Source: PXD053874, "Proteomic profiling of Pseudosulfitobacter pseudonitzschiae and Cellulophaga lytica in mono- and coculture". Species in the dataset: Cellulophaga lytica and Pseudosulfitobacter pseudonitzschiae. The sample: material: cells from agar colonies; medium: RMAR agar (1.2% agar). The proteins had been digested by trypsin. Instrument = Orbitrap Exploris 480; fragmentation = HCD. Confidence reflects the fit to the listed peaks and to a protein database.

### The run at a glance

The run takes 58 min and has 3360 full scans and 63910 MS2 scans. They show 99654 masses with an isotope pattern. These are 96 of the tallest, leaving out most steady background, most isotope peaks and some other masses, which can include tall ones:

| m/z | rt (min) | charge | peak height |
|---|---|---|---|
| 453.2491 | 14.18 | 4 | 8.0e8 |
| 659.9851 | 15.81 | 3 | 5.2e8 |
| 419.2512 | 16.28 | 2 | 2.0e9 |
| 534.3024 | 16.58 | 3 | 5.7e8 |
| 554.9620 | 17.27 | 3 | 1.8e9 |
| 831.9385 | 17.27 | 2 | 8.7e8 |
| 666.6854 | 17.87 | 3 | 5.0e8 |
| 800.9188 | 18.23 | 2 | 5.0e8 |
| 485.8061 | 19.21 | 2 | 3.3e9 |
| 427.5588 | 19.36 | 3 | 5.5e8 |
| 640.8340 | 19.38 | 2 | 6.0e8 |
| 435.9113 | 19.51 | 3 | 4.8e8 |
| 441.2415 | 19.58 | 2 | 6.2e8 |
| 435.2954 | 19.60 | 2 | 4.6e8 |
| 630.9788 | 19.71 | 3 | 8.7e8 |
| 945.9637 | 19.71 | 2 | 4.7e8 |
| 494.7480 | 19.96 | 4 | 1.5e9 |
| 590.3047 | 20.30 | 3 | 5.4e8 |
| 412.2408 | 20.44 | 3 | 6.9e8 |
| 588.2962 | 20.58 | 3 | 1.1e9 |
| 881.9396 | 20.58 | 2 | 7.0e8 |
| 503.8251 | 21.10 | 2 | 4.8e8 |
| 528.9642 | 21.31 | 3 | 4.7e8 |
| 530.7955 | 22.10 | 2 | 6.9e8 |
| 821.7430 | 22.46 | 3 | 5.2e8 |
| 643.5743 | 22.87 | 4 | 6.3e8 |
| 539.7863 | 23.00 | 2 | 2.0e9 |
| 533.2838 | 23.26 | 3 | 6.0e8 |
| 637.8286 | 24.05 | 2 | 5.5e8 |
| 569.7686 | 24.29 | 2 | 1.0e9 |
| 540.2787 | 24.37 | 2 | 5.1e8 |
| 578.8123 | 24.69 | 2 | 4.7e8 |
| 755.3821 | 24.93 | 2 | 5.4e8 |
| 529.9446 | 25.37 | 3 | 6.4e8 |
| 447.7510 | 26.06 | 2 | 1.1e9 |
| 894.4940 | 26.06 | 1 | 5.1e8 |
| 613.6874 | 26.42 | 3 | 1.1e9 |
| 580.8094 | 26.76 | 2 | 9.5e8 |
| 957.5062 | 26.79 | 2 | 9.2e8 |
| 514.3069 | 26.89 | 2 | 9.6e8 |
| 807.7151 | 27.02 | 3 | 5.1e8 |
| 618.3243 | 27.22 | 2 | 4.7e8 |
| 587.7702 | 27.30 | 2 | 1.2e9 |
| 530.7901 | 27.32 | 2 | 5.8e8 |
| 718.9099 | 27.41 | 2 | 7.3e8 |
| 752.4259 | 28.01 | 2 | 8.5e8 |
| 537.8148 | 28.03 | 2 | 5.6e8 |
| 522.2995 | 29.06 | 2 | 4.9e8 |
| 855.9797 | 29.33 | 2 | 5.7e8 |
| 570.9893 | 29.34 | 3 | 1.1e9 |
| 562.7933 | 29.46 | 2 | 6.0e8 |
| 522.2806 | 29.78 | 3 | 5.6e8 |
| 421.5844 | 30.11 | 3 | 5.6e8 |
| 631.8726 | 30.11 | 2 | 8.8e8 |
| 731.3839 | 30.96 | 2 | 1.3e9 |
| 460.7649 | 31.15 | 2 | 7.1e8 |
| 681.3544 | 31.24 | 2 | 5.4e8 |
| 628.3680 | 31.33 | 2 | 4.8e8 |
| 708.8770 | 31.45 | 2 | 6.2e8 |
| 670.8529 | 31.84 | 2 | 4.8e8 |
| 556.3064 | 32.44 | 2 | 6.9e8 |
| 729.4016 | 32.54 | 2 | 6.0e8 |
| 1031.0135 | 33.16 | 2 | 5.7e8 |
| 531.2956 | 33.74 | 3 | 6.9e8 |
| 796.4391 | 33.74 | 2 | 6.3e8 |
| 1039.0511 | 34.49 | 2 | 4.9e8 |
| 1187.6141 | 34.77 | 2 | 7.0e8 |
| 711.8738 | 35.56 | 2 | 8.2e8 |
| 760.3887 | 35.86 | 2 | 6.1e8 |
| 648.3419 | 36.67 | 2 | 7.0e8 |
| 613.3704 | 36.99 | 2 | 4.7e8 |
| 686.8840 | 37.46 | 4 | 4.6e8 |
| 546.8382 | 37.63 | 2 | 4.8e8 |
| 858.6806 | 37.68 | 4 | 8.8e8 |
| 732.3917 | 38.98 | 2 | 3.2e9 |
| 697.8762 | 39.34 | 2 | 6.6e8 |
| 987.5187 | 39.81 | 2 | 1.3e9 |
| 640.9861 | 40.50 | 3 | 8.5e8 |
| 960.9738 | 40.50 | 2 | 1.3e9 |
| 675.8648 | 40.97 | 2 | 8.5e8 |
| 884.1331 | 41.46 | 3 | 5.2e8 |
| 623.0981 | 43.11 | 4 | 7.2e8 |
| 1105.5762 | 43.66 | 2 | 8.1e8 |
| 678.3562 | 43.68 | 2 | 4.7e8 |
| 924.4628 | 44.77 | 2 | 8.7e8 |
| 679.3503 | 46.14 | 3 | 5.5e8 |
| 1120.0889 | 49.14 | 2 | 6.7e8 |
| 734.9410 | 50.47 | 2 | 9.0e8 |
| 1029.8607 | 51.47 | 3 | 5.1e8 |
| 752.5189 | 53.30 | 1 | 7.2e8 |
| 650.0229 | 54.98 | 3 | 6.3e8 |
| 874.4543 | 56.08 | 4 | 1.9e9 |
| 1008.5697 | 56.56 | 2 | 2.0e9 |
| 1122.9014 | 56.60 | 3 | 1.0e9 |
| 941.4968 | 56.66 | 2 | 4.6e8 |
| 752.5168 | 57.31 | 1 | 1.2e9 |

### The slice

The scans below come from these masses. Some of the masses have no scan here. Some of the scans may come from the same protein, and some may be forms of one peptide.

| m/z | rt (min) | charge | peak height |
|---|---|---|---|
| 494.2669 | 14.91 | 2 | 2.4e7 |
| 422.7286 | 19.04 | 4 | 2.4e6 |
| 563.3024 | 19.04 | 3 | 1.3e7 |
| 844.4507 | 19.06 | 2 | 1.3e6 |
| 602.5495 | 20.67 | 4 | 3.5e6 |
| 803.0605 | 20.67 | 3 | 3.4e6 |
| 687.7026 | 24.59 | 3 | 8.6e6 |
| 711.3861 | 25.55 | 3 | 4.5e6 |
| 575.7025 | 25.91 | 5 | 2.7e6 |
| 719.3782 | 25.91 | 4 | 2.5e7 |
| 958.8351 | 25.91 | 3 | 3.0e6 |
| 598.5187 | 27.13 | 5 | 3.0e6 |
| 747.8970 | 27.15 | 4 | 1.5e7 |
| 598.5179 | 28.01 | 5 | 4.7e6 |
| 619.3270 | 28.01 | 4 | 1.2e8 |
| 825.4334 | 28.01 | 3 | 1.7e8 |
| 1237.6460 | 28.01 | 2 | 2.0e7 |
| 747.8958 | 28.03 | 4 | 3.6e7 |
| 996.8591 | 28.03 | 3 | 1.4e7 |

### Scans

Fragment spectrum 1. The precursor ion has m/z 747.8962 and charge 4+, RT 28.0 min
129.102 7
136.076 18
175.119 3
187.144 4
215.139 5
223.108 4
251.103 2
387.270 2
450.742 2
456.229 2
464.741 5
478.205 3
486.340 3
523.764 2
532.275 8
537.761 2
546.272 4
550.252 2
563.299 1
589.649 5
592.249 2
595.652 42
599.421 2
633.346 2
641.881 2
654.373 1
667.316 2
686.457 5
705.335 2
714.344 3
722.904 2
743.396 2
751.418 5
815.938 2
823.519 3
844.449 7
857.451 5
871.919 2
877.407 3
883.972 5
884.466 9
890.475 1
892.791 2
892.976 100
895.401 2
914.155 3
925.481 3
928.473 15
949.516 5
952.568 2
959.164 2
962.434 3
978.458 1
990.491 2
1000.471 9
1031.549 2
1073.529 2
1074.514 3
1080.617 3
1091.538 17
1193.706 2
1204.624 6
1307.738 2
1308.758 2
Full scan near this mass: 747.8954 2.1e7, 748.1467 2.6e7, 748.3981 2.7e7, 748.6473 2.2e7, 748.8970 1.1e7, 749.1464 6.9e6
Interpreted peaks: y1 +R at 175.12, y3 +LV at 387.27, y4 +V at 486.34, y5 +I at 599.42, y6 +S at 686.46, y7 +H at 823.52, y8 +E at 952.57, y9 +Q at 1080.62, y10 +L at 1193.71, y11 +N at 1307.74, y11^2 at 654.37, y12^2 +H at 722.90, y13^2 +G at 751.42, y14^2 +E at 815.94, y15^2 +G at 844.45, y15^3 at 563.30, y16^2 +P at 892.98, y16^3 at 595.65, y17^2 +I at 949.52, y17^3 at 633.35, y25^3 at 925.48, y26^3 +T at 959.16, b2 +LT at 215.14, b7 at 743.40, b9 +NA at 928.47, b9^2 at 464.74, b10 +Y at 1091.54, b10^2 at 546.27, b11 +I at 1204.62, y16-18^2 at 883.97, y16-17^2 at 884.47, b9-17^2 at 456.23, b10-18 at 1073.53, b10-17 at 1074.51, b10-17^2 at 537.76, a2 at 187.14, internal-PGEGH at 478.21, internal-PGEGHN at 592.25, immonium Y at 136.08
Interpretation: LTN[Deamidated]GKEVNAYIPGEGHNLQEHSIVLVR
Estimated probability: 90%
Could also be: n/a

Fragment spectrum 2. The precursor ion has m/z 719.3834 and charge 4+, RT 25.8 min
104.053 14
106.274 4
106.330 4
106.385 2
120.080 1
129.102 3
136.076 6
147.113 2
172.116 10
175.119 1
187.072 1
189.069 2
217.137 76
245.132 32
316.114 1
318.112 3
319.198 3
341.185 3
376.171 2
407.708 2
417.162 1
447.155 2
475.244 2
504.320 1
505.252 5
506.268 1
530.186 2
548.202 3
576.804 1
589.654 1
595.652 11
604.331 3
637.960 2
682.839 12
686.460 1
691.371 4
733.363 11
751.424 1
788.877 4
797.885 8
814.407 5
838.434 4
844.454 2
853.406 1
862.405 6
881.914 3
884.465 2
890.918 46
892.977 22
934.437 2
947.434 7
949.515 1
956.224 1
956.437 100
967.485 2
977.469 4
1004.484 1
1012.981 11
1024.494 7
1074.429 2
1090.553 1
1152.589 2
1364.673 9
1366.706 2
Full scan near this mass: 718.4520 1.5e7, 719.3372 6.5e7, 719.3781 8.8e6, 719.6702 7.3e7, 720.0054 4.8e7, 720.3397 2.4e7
Against scan 1, this peptide measures about 114.05 Da lighter. Recurring here: that scan's y1, y6, y13^2, y15^2, y16^2, y16^3 and y17^2. Shifted by that mass, divided by the ion's charge: that scan's b9 to 814.41 (b8 here), b9^2 to 407.71 (b8^2 here), b10 to 977.47 (b9 here), b11 to 1090.55 (b10 here).
Interpreted peaks: y1 +R at 175.12, y6 at 686.46, y13^2 at 751.42, y15^2 +GE at 844.45, y16^2 +P at 892.98, y16^3 at 595.65, y17^2 +I at 949.52, b8 at 814.41, b8^2 at 407.71, b9 +Y at 977.47, b10 +I at 1090.55, y16-17^2 at 884.47, immonium Y at 136.08
Interpretation: TNGKEVNAYIPGEGHNLQEHSIVLVR
Estimated probability: 85%
Could also be: n/a

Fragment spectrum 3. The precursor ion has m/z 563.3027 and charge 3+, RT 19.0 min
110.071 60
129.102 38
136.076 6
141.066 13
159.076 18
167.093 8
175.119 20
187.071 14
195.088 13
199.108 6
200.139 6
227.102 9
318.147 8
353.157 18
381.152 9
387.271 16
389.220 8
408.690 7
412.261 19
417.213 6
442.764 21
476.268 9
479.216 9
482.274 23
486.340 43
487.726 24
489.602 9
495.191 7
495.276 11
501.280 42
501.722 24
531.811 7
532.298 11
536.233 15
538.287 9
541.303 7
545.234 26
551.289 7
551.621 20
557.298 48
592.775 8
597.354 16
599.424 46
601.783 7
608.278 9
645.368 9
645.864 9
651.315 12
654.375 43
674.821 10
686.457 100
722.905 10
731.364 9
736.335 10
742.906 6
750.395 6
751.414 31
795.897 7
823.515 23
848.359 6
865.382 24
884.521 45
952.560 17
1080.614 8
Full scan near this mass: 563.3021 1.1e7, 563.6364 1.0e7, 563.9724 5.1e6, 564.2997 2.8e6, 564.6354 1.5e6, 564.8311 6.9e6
Relative to scan 2, the neutral mass is about 1186.62 Da lighter. The peaks in common include that scan's y1, y6 and y13^2.
Interpreted peaks: y1 +R at 175.12, y3 +LV at 387.27, y4 +V at 486.34, y5 +I at 599.42, y6 +S at 686.46, y7 +H at 823.52, y7^2 at 412.26, y8 +E at 952.56, y9 +Q at 1080.61, y10^2 +L at 597.35, y11^2 +N at 654.38, y12^2 +H at 722.91, y12^3 at 482.27, y13^2 +G at 751.41, y13^3 at 501.28, b2 +GE at 187.07, b4 +GH at 381.15, b5 +N at 495.19, b6 +L at 608.28, b7 +Q at 736.34, b8 +E at 865.38, b9^2 +H at 501.72, b10^2 +S at 545.23, b11^2 +I at 601.78, b12^2 +V at 651.32, y9-18^2 at 531.81, y9-17^2 at 532.30, y11-18^2 at 645.37, y11-17^2 at 645.86, y13-17^2 at 742.91, b8-17 at 848.36, b10-18^2 at 536.23, b11-18^2 at 592.78, a2 at 159.08, a4 at 353.16, parent-18^3 at 557.30, internal-GH-28 at 167.09, internal-GH at 195.09, immonium H at 110.07
Interpretation: GEGHNLQEHSIVLVR
Estimated probability: 99%
Could also be: n/a

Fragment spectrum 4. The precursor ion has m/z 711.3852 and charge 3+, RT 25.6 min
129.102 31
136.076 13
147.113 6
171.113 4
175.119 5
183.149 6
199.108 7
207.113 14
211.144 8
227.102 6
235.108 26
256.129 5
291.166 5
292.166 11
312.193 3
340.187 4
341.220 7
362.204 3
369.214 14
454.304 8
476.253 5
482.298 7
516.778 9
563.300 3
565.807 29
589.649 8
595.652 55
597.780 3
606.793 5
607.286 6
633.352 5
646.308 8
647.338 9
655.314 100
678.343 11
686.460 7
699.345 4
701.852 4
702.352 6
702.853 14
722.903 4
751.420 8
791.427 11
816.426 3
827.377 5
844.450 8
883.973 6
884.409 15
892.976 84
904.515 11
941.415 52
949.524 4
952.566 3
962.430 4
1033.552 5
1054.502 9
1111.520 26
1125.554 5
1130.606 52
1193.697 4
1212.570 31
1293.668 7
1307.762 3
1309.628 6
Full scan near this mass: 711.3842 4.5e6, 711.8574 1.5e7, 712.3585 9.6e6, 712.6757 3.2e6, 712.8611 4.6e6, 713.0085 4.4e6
Relative to scan 3, this peptide measures about 444.25 Da heavier. The peaks in common include that scan's y1, y6, y8, y12^2 and y13^2. Shifted by that mass: scan 3's b8 to 1309.63 (b12 here).
Interpreted peaks: y1 +R at 175.12, y6 at 686.46, y8 +EH at 952.57, y10 +LQ at 1193.70, y11 +N at 1307.76, y12^2 +H at 722.90, y13^2 +G at 751.42, y15^2 +GE at 844.45, y16^2 +P at 892.98, y16^3 at 595.65, y17^2 +I at 949.52, y17^3 at 633.35, b2 +AY at 235.11, b12 at 1309.63, b12^2 at 655.31, y16-18^2 at 883.97, b12-18^2 at 646.31, a2 at 207.11, immonium Y at 136.08
Interpretation: AYIPGEGHNLQEHSIVLVR
Estimated probability: 99%
Could also be: n/a

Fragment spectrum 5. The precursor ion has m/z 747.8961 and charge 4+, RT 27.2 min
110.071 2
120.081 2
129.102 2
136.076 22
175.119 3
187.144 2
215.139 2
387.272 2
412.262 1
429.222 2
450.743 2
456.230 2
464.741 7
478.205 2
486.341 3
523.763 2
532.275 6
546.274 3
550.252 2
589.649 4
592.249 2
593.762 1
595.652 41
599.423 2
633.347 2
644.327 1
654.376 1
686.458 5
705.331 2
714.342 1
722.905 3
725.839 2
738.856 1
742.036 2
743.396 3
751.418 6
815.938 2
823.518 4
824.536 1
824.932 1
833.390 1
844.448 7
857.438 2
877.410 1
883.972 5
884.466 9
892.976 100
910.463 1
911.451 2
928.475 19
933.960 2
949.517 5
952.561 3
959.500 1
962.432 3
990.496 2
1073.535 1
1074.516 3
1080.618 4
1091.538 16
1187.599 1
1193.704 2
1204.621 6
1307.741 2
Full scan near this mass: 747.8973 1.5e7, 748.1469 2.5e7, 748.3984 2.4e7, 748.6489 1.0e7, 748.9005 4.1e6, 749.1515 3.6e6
Same precursor as scan 1. The peaks in common include that scan's y12^2, y13^2, y14^2, y15^2, y16^2, y16^3, y17^2 and y17^3.
Interpreted peaks: y1 +R at 175.12, y3 +LV at 387.27, y4 +V at 486.34, y5 +I at 599.42, y6 +S at 686.46, y7 +H at 823.52, y7^2 at 412.26, y8 +E at 952.56, y9 +Q at 1080.62, y10 +L at 1193.70, y11 +N at 1307.74, y11^2 at 654.38, y12^2 +H at 722.91, y13^2 +G at 751.42, y14^2 +E at 815.94, y15^2 +G at 844.45, y16^2 +P at 892.98, y16^3 at 595.65, y17^2 +I at 949.52, y17^3 at 633.35, b2 +LT at 215.14, b6 at 644.33, b7 +V at 743.40, b8 +N at 857.44, b8^2 at 429.22, b9 +A at 928.48, b9^2 at 464.74, b10 +Y at 1091.54, b10^2 at 546.27, b11 +I at 1204.62, y16-18^2 at 883.97, y16-17^2 at 884.47, b9-18 at 910.46, b9-17 at 911.45, b9-17^2 at 456.23, b10-18 at 1073.54, b10-17 at 1074.52, b11-17 at 1187.60, a2 at 187.14, internal-PGEGH at 478.21, internal-PGEGHN at 592.25, immonium H at 110.07, immonium Y at 136.08
Interpretation: LTN[Deamidated]GKEVNAYIPGEGHNLQEHSIVLVR
Estimated probability: 95%
Could also be: n/a

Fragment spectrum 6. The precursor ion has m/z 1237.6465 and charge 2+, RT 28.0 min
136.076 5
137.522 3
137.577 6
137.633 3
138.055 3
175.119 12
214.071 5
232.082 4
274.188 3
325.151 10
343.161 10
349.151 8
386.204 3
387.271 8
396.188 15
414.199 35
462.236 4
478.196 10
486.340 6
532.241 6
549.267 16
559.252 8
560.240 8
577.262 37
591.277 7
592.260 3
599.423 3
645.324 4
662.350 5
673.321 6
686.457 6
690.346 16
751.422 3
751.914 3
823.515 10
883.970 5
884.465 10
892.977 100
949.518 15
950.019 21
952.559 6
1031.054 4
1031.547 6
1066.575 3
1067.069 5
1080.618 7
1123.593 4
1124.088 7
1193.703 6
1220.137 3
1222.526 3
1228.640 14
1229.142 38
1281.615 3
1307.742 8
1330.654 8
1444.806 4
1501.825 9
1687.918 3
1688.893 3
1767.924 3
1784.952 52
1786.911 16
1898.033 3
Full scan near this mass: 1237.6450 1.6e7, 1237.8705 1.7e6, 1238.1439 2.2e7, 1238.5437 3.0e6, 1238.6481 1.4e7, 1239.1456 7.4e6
Compared with scan 4, the neutral mass is about 342.14 Da heavier. The peaks in common include scan 4's y1, y6, y8, y10, y11, y13^2, y16^2 and y17^2. Moved by the same mass: scan 4's b2 to 577.26 (b5 here).
Interpreted peaks: y1 +R at 175.12, y2 +V at 274.19, y3 +L at 387.27, y4 +V at 486.34, y5 +I at 599.42, y6 +S at 686.46, y7 +H at 823.52, y8 +E at 952.56, y9 +Q at 1080.62, y10 +L at 1193.70, y11 +N at 1307.74, y12 +H at 1444.81, y13 +G at 1501.83, y13^2 at 751.42, y16 +PGE at 1784.95, y16^2 at 892.98, y17 +I at 1898.03, y17^2 at 949.52, y18^2 +Y at 1031.05, y19^2 +A at 1066.58, y20^2 +N at 1123.59, b3 +EVN at 343.16, b4 +A at 414.20, b5 +Y at 577.26, b6 +I at 690.35, y16-17 at 1767.92, y16-18^2 at 883.97, y16-17^2 at 884.47, b3-18 at 325.15, b4-18 at 396.19, b5-18 at 559.25, b5-17 at 560.24, b6-17 at 673.32, a4 at 386.20, a5 at 549.27, a6 at 662.35, parent-18^2 at 1228.64, parent-17^2 at 1229.14, internal-NAY at 349.15, internal-NAYI at 462.24, immonium Y at 136.08, y17^2 M+1 at 950.02, y18^2 M+1 at 1031.55, y19^2 M+1 at 1067.07, y20^2 M+1 at 1124.09
Interpretation: EVNAYIPGEGHNLQEHSIVLVR
Estimated probability: 99%
Could also be: n/a

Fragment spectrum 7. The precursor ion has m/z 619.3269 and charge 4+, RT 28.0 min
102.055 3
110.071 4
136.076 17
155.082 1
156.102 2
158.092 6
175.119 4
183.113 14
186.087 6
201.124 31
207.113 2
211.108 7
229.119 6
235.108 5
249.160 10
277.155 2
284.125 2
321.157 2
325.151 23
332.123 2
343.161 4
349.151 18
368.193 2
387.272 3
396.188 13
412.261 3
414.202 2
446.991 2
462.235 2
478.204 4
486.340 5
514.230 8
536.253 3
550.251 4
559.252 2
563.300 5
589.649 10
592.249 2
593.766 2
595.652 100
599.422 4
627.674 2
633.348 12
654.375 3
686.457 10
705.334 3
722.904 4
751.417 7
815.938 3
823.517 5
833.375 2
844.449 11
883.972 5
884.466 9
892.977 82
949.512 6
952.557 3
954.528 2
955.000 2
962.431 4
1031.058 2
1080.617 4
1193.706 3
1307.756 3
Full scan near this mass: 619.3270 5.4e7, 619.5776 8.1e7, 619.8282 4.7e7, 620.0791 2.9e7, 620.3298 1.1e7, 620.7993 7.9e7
The same neutral mass as scan 6, in a different charge state and at about the same time. Shared peaks include scan 6's y8, y9, y10, y11, y13^2, y16^2, y17^2 and y18^2.
Interpreted peaks: y1 +R at 175.12, y3 +LV at 387.27, y4 +V at 486.34, y5 +I at 599.42, y6 +S at 686.46, y7 +H at 823.52, y7^2 at 412.26, y8 +E at 952.56, y9 +Q at 1080.62, y10 +L at 1193.71, y11 +N at 1307.76, y11^2 at 654.38, y12^2 +H at 722.90, y13^2 +G at 751.42, y14^2 +E at 815.94, y15^2 +G at 844.45, y15^3 at 563.30, y16^2 +P at 892.98, y16^3 at 595.65, y17^2 +I at 949.51, y17^3 at 633.35, y18^2 +Y at 1031.06, b2 +EV at 229.12, b3 +N at 343.16, b4 +A at 414.20, y1-17 at 158.09, y16-18^2 at 883.97, y16-17^2 at 884.47, b2-18 at 211.11, b3-18 at 325.15, b4-18 at 396.19, b5-18 at 559.25, a1 at 102.06, a2 at 201.12, internal-PG at 155.08, internal-NA at 186.09, internal-AY-28 at 207.11, internal-AY at 235.11, internal-YI-28 at 249.16, internal-YI at 277.16, internal-PGE at 284.13, internal-NAY at 349.15, internal-NAYI at 462.24, internal-PGEGH at 478.20, internal-PGEGHN at 592.25, immonium H at 110.07, immonium Y at 136.08
Interpretation: EVNAYIPGEGHNLQEHSIVLVR
Estimated probability: 99%
Could also be: n/a

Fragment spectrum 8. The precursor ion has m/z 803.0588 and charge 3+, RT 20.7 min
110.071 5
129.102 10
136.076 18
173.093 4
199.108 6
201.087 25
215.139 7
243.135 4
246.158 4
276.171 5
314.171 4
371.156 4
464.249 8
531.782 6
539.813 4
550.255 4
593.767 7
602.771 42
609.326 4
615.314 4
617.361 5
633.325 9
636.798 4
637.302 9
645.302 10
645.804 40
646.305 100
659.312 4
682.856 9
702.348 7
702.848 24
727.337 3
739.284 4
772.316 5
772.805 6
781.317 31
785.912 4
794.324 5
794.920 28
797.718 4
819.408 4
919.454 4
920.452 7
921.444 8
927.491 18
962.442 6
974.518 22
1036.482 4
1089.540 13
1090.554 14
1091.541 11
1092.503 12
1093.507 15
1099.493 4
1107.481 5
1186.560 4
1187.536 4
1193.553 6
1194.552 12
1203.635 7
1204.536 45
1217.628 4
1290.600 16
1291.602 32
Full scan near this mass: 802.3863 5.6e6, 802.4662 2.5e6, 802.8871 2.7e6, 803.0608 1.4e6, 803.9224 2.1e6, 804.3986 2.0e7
Interpreted peaks: y6 at 727.34, y10 at 1107.48, y11 +P at 1204.54, y11^2 at 602.77, y12^2 +I at 659.31, b2 +LT at 215.14, b9 at 927.49, b9^2 at 464.25, b10 +Y at 1090.55, b11 +I at 1203.64, y11-18^2 at 593.77, immonium H at 110.07, immonium Y at 136.08
Interpretation: LTNGKEVNAYIPGEGHNLQEHS
Estimated probability: 90%
Could also be: n/a

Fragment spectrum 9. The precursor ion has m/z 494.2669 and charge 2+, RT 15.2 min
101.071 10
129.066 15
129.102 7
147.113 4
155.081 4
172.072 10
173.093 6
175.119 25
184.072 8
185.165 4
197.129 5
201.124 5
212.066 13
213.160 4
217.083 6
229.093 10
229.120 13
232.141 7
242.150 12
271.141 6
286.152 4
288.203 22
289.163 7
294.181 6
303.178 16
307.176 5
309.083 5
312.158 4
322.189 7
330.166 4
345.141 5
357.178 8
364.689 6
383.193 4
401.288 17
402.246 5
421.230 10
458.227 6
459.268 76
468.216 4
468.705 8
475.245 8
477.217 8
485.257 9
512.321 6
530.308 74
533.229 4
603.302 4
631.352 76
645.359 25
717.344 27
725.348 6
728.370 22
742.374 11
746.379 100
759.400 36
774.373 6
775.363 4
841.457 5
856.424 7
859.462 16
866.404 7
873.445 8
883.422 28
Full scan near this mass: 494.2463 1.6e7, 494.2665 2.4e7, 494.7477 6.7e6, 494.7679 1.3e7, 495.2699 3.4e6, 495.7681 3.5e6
Interpreted peaks: y1 +R at 175.12, y2 +G at 232.14, y3 +A at 303.18, y4 +V at 402.25, y5 +G at 459.27, y6 +A at 530.31, y7 +T at 631.35, y8 +D at 746.38, y9 +L at 859.46, b2 +GA at 129.07, b3 +L at 242.15, b4 +D at 357.18, b5 +T at 458.23, y3-17 at 286.15, y7-18^2 at 307.18, y8-18 at 728.37, y8-18^2 at 364.69, y9-18 at 841.46, y9-18^2 at 421.23, a2 at 101.07, parent-18^2 at 485.26, internal-TA-18 at 155.08, internal-TA at 173.09, internal-LD-28 at 201.12, internal-DT at 217.08, internal-LD at 229.12, internal-LDT-18 at 312.16, internal-LDT at 330.17, internal-DTAG at 345.14
Interpretation: GALDTAGVAGR
Estimated probability: 99%
Could also be: n/a
Likely also present: NNNDEILR (2+), giving b2 at 229.09, y2 at 288.20, y3 at 401.29, y5 at 645.36, y6 at 759.40, y7 at 873.45

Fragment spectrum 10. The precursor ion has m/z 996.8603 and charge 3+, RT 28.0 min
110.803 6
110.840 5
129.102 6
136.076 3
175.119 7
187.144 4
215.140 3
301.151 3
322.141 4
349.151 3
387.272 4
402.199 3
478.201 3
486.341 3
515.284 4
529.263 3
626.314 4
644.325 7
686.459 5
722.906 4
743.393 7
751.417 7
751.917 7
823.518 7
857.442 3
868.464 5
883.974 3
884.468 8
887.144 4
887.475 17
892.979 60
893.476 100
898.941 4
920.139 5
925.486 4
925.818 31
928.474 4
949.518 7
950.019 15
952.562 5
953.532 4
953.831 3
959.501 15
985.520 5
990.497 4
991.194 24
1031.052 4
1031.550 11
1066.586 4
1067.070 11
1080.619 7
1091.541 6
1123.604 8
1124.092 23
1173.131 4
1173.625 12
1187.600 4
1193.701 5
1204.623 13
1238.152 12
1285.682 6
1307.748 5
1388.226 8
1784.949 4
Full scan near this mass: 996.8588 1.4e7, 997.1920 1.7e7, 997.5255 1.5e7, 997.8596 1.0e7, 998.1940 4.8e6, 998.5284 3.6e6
Same neutral mass as scan 1, in a different charge state and at about the same time. Recurring here: scan 1's y9, y10, y11, y12^2, y13^2, y16^2, y17^2 and y25^3.
Interpreted peaks: y1 +R at 175.12, y3 +LV at 387.27, y4 +V at 486.34, y6 +SI at 686.46, y7 +H at 823.52, y8 +E at 952.56, y9 +Q at 1080.62, y10 +L at 1193.70, y11 +N at 1307.75, y12^2 +H at 722.91, y13^2 +G at 751.42, y16 +PGE at 1784.95, y16^2 at 892.98, y17^2 +I at 949.52, y18^2 +Y at 1031.05, y21^2 +VNA at 1173.13, y24^3 +GKE at 887.14, y25^3 +N[Deamidated] at 925.49, b2 +LT at 215.14, b5 +N[Deamidated]GK at 515.28, b6 +E at 644.33, b7 +V at 743.39, b8 +N at 857.44, b9 +A at 928.47, b10 +Y at 1091.54, b11 +I at 1204.62, y16-18^2 at 883.97, y16-17^2 at 884.47, b6-18 at 626.31, b11-17 at 1187.60, a2 at 187.14, internal-N[Deamidated]GK at 301.15, internal-NAY at 349.15, internal-TN[Deamidated]GK at 402.20, immonium Y at 136.08, y13^2 M+1 at 751.92, y16^2 M+1 at 893.48, y17^2 M+1 at 950.02
Interpretation: LTN[Deamidated]GKEVNAYIPGEGHNLQEHSIVLVR
Estimated probability: 95%
Could also be: n/a

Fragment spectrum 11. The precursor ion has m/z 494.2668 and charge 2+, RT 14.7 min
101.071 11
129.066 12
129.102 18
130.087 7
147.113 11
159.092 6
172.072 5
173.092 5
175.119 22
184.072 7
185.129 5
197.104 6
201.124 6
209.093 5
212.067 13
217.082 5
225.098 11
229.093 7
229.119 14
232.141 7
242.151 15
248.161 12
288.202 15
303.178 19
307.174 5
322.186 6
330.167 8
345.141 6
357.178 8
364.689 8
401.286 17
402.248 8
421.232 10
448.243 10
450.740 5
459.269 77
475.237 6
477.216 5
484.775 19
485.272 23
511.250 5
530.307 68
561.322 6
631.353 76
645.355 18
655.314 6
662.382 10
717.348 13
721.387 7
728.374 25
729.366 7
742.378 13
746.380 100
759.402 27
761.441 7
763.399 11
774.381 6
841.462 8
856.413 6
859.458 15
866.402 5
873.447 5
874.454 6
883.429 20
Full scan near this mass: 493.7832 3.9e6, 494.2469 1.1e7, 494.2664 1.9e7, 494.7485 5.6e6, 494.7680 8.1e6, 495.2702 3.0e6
The same precursor as scan 9. The peaks in common include that scan's y2, y3, y4, y5, y6, y7, y8 and y9.
Interpreted peaks: y1 +R at 175.12, y2 +G at 232.14, y3 +A at 303.18, y4 +V at 402.25, y5 +G at 459.27, y6 +A at 530.31, y7 +T at 631.35, y8 +D at 746.38, y9 +L at 859.46, b2 +GA at 129.07, b3 +L at 242.15, b4 +D at 357.18, y7-18^2 at 307.17, y8-18 at 728.37, y8-18^2 at 364.69, y9-18 at 841.46, y9-18^2 at 421.23, b6-18 at 511.25, a2 at 101.07, internal-TA at 173.09, internal-AL at 185.13, internal-LD-28 at 201.12, internal-DT at 217.08, internal-LD at 229.12, internal-LDT at 330.17, internal-DTAG at 345.14
Interpretation: GALDTAGVAGR
Estimated probability: 99%
Could also be: n/a
Likely also present: NNNDEILR (2+), giving b2 at 229.09, y2 at 288.20, y3 at 401.29, y5 at 645.36, y6 at 759.40, y7 at 873.45

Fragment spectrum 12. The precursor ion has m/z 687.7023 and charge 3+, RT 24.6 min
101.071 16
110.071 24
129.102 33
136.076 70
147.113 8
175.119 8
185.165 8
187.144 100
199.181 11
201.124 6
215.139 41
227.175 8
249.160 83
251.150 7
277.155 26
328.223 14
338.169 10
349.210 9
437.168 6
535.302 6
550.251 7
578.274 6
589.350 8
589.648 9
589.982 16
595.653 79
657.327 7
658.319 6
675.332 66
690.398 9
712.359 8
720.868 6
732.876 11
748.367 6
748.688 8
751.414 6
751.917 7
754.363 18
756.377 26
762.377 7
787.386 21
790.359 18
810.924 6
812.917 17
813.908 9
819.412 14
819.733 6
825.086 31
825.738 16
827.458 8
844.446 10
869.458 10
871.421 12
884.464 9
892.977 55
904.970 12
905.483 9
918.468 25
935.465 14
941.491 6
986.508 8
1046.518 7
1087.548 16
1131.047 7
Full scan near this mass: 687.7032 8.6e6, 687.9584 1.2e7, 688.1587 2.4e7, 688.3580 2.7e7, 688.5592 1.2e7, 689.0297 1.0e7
Interpreted peaks: y1 +R at 175.12, y13^2 at 751.41, y15^2 +GE at 844.45, y16^2 +P at 892.98, y16^3 at 595.65, b2 +YI at 277.16, b7 at 754.36, y16-17^2 at 884.46, b17-17^2 at 935.47, a2 at 249.16, immonium Q at 101.07, immonium H at 110.07, immonium Y at 136.08, y13^2 M+1 at 751.92
Interpretation: YIPGEGHNLQEHSIVLVR
Estimated probability: 45%
Could also be: n/a

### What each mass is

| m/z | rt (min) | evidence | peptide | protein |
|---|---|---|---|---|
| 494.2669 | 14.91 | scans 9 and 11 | GALDTAGVAGR | rpsL |
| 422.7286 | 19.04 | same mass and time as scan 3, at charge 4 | GEGHNLQEHSIVLVR | rpsL |
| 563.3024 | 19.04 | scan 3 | GEGHNLQEHSIVLVR | rpsL |
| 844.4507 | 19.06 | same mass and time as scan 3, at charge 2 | GEGHNLQEHSIVLVR | rpsL |
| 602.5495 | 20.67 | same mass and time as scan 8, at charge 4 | LTNGKEVNAYIPGEGHNLQEHS | rpsL |
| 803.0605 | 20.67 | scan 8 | LTNGKEVNAYIPGEGHNLQEHS | rpsL |
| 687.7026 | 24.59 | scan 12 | YIPGEGHNLQEHSIVLVR (only a guess) | rpsL, if the peptide is right |
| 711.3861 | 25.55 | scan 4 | AYIPGEGHNLQEHSIVLVR | rpsL |
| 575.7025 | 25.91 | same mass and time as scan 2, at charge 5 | TNGKEVNAYIPGEGHNLQEHSIVLVR | rpsL |
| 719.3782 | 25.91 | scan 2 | TNGKEVNAYIPGEGHNLQEHSIVLVR | rpsL |
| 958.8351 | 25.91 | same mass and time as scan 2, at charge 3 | TNGKEVNAYIPGEGHNLQEHSIVLVR | rpsL |
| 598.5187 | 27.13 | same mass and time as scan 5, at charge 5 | LTN[Deamidated]GKEVNAYIPGEGHNLQEHSIVLVR | rpsL |
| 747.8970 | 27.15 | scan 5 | LTN[Deamidated]GKEVNAYIPGEGHNLQEHSIVLVR | rpsL |
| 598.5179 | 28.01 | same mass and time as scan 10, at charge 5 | LTN[Deamidated]GKEVNAYIPGEGHNLQEHSIVLVR | rpsL |
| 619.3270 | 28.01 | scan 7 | EVNAYIPGEGHNLQEHSIVLVR | rpsL |
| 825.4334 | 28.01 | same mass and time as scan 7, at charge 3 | EVNAYIPGEGHNLQEHSIVLVR | rpsL |
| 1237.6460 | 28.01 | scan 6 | EVNAYIPGEGHNLQEHSIVLVR | rpsL |
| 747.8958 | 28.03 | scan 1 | LTN[Deamidated]GKEVNAYIPGEGHNLQEHSIVLVR | rpsL |
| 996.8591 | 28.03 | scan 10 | LTN[Deamidated]GKEVNAYIPGEGHNLQEHSIVLVR | rpsL |

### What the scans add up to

- Scans 1, 2, 3, 4, 5, 6, 7, 8, 9, 10 and 11: 7 peptides of Small ribosomal subunit protein uS12 (rpsL, F0REY8). These scans cover residues 57-83 and 100-110 of its 124 residues. Scan 12 may belong here too.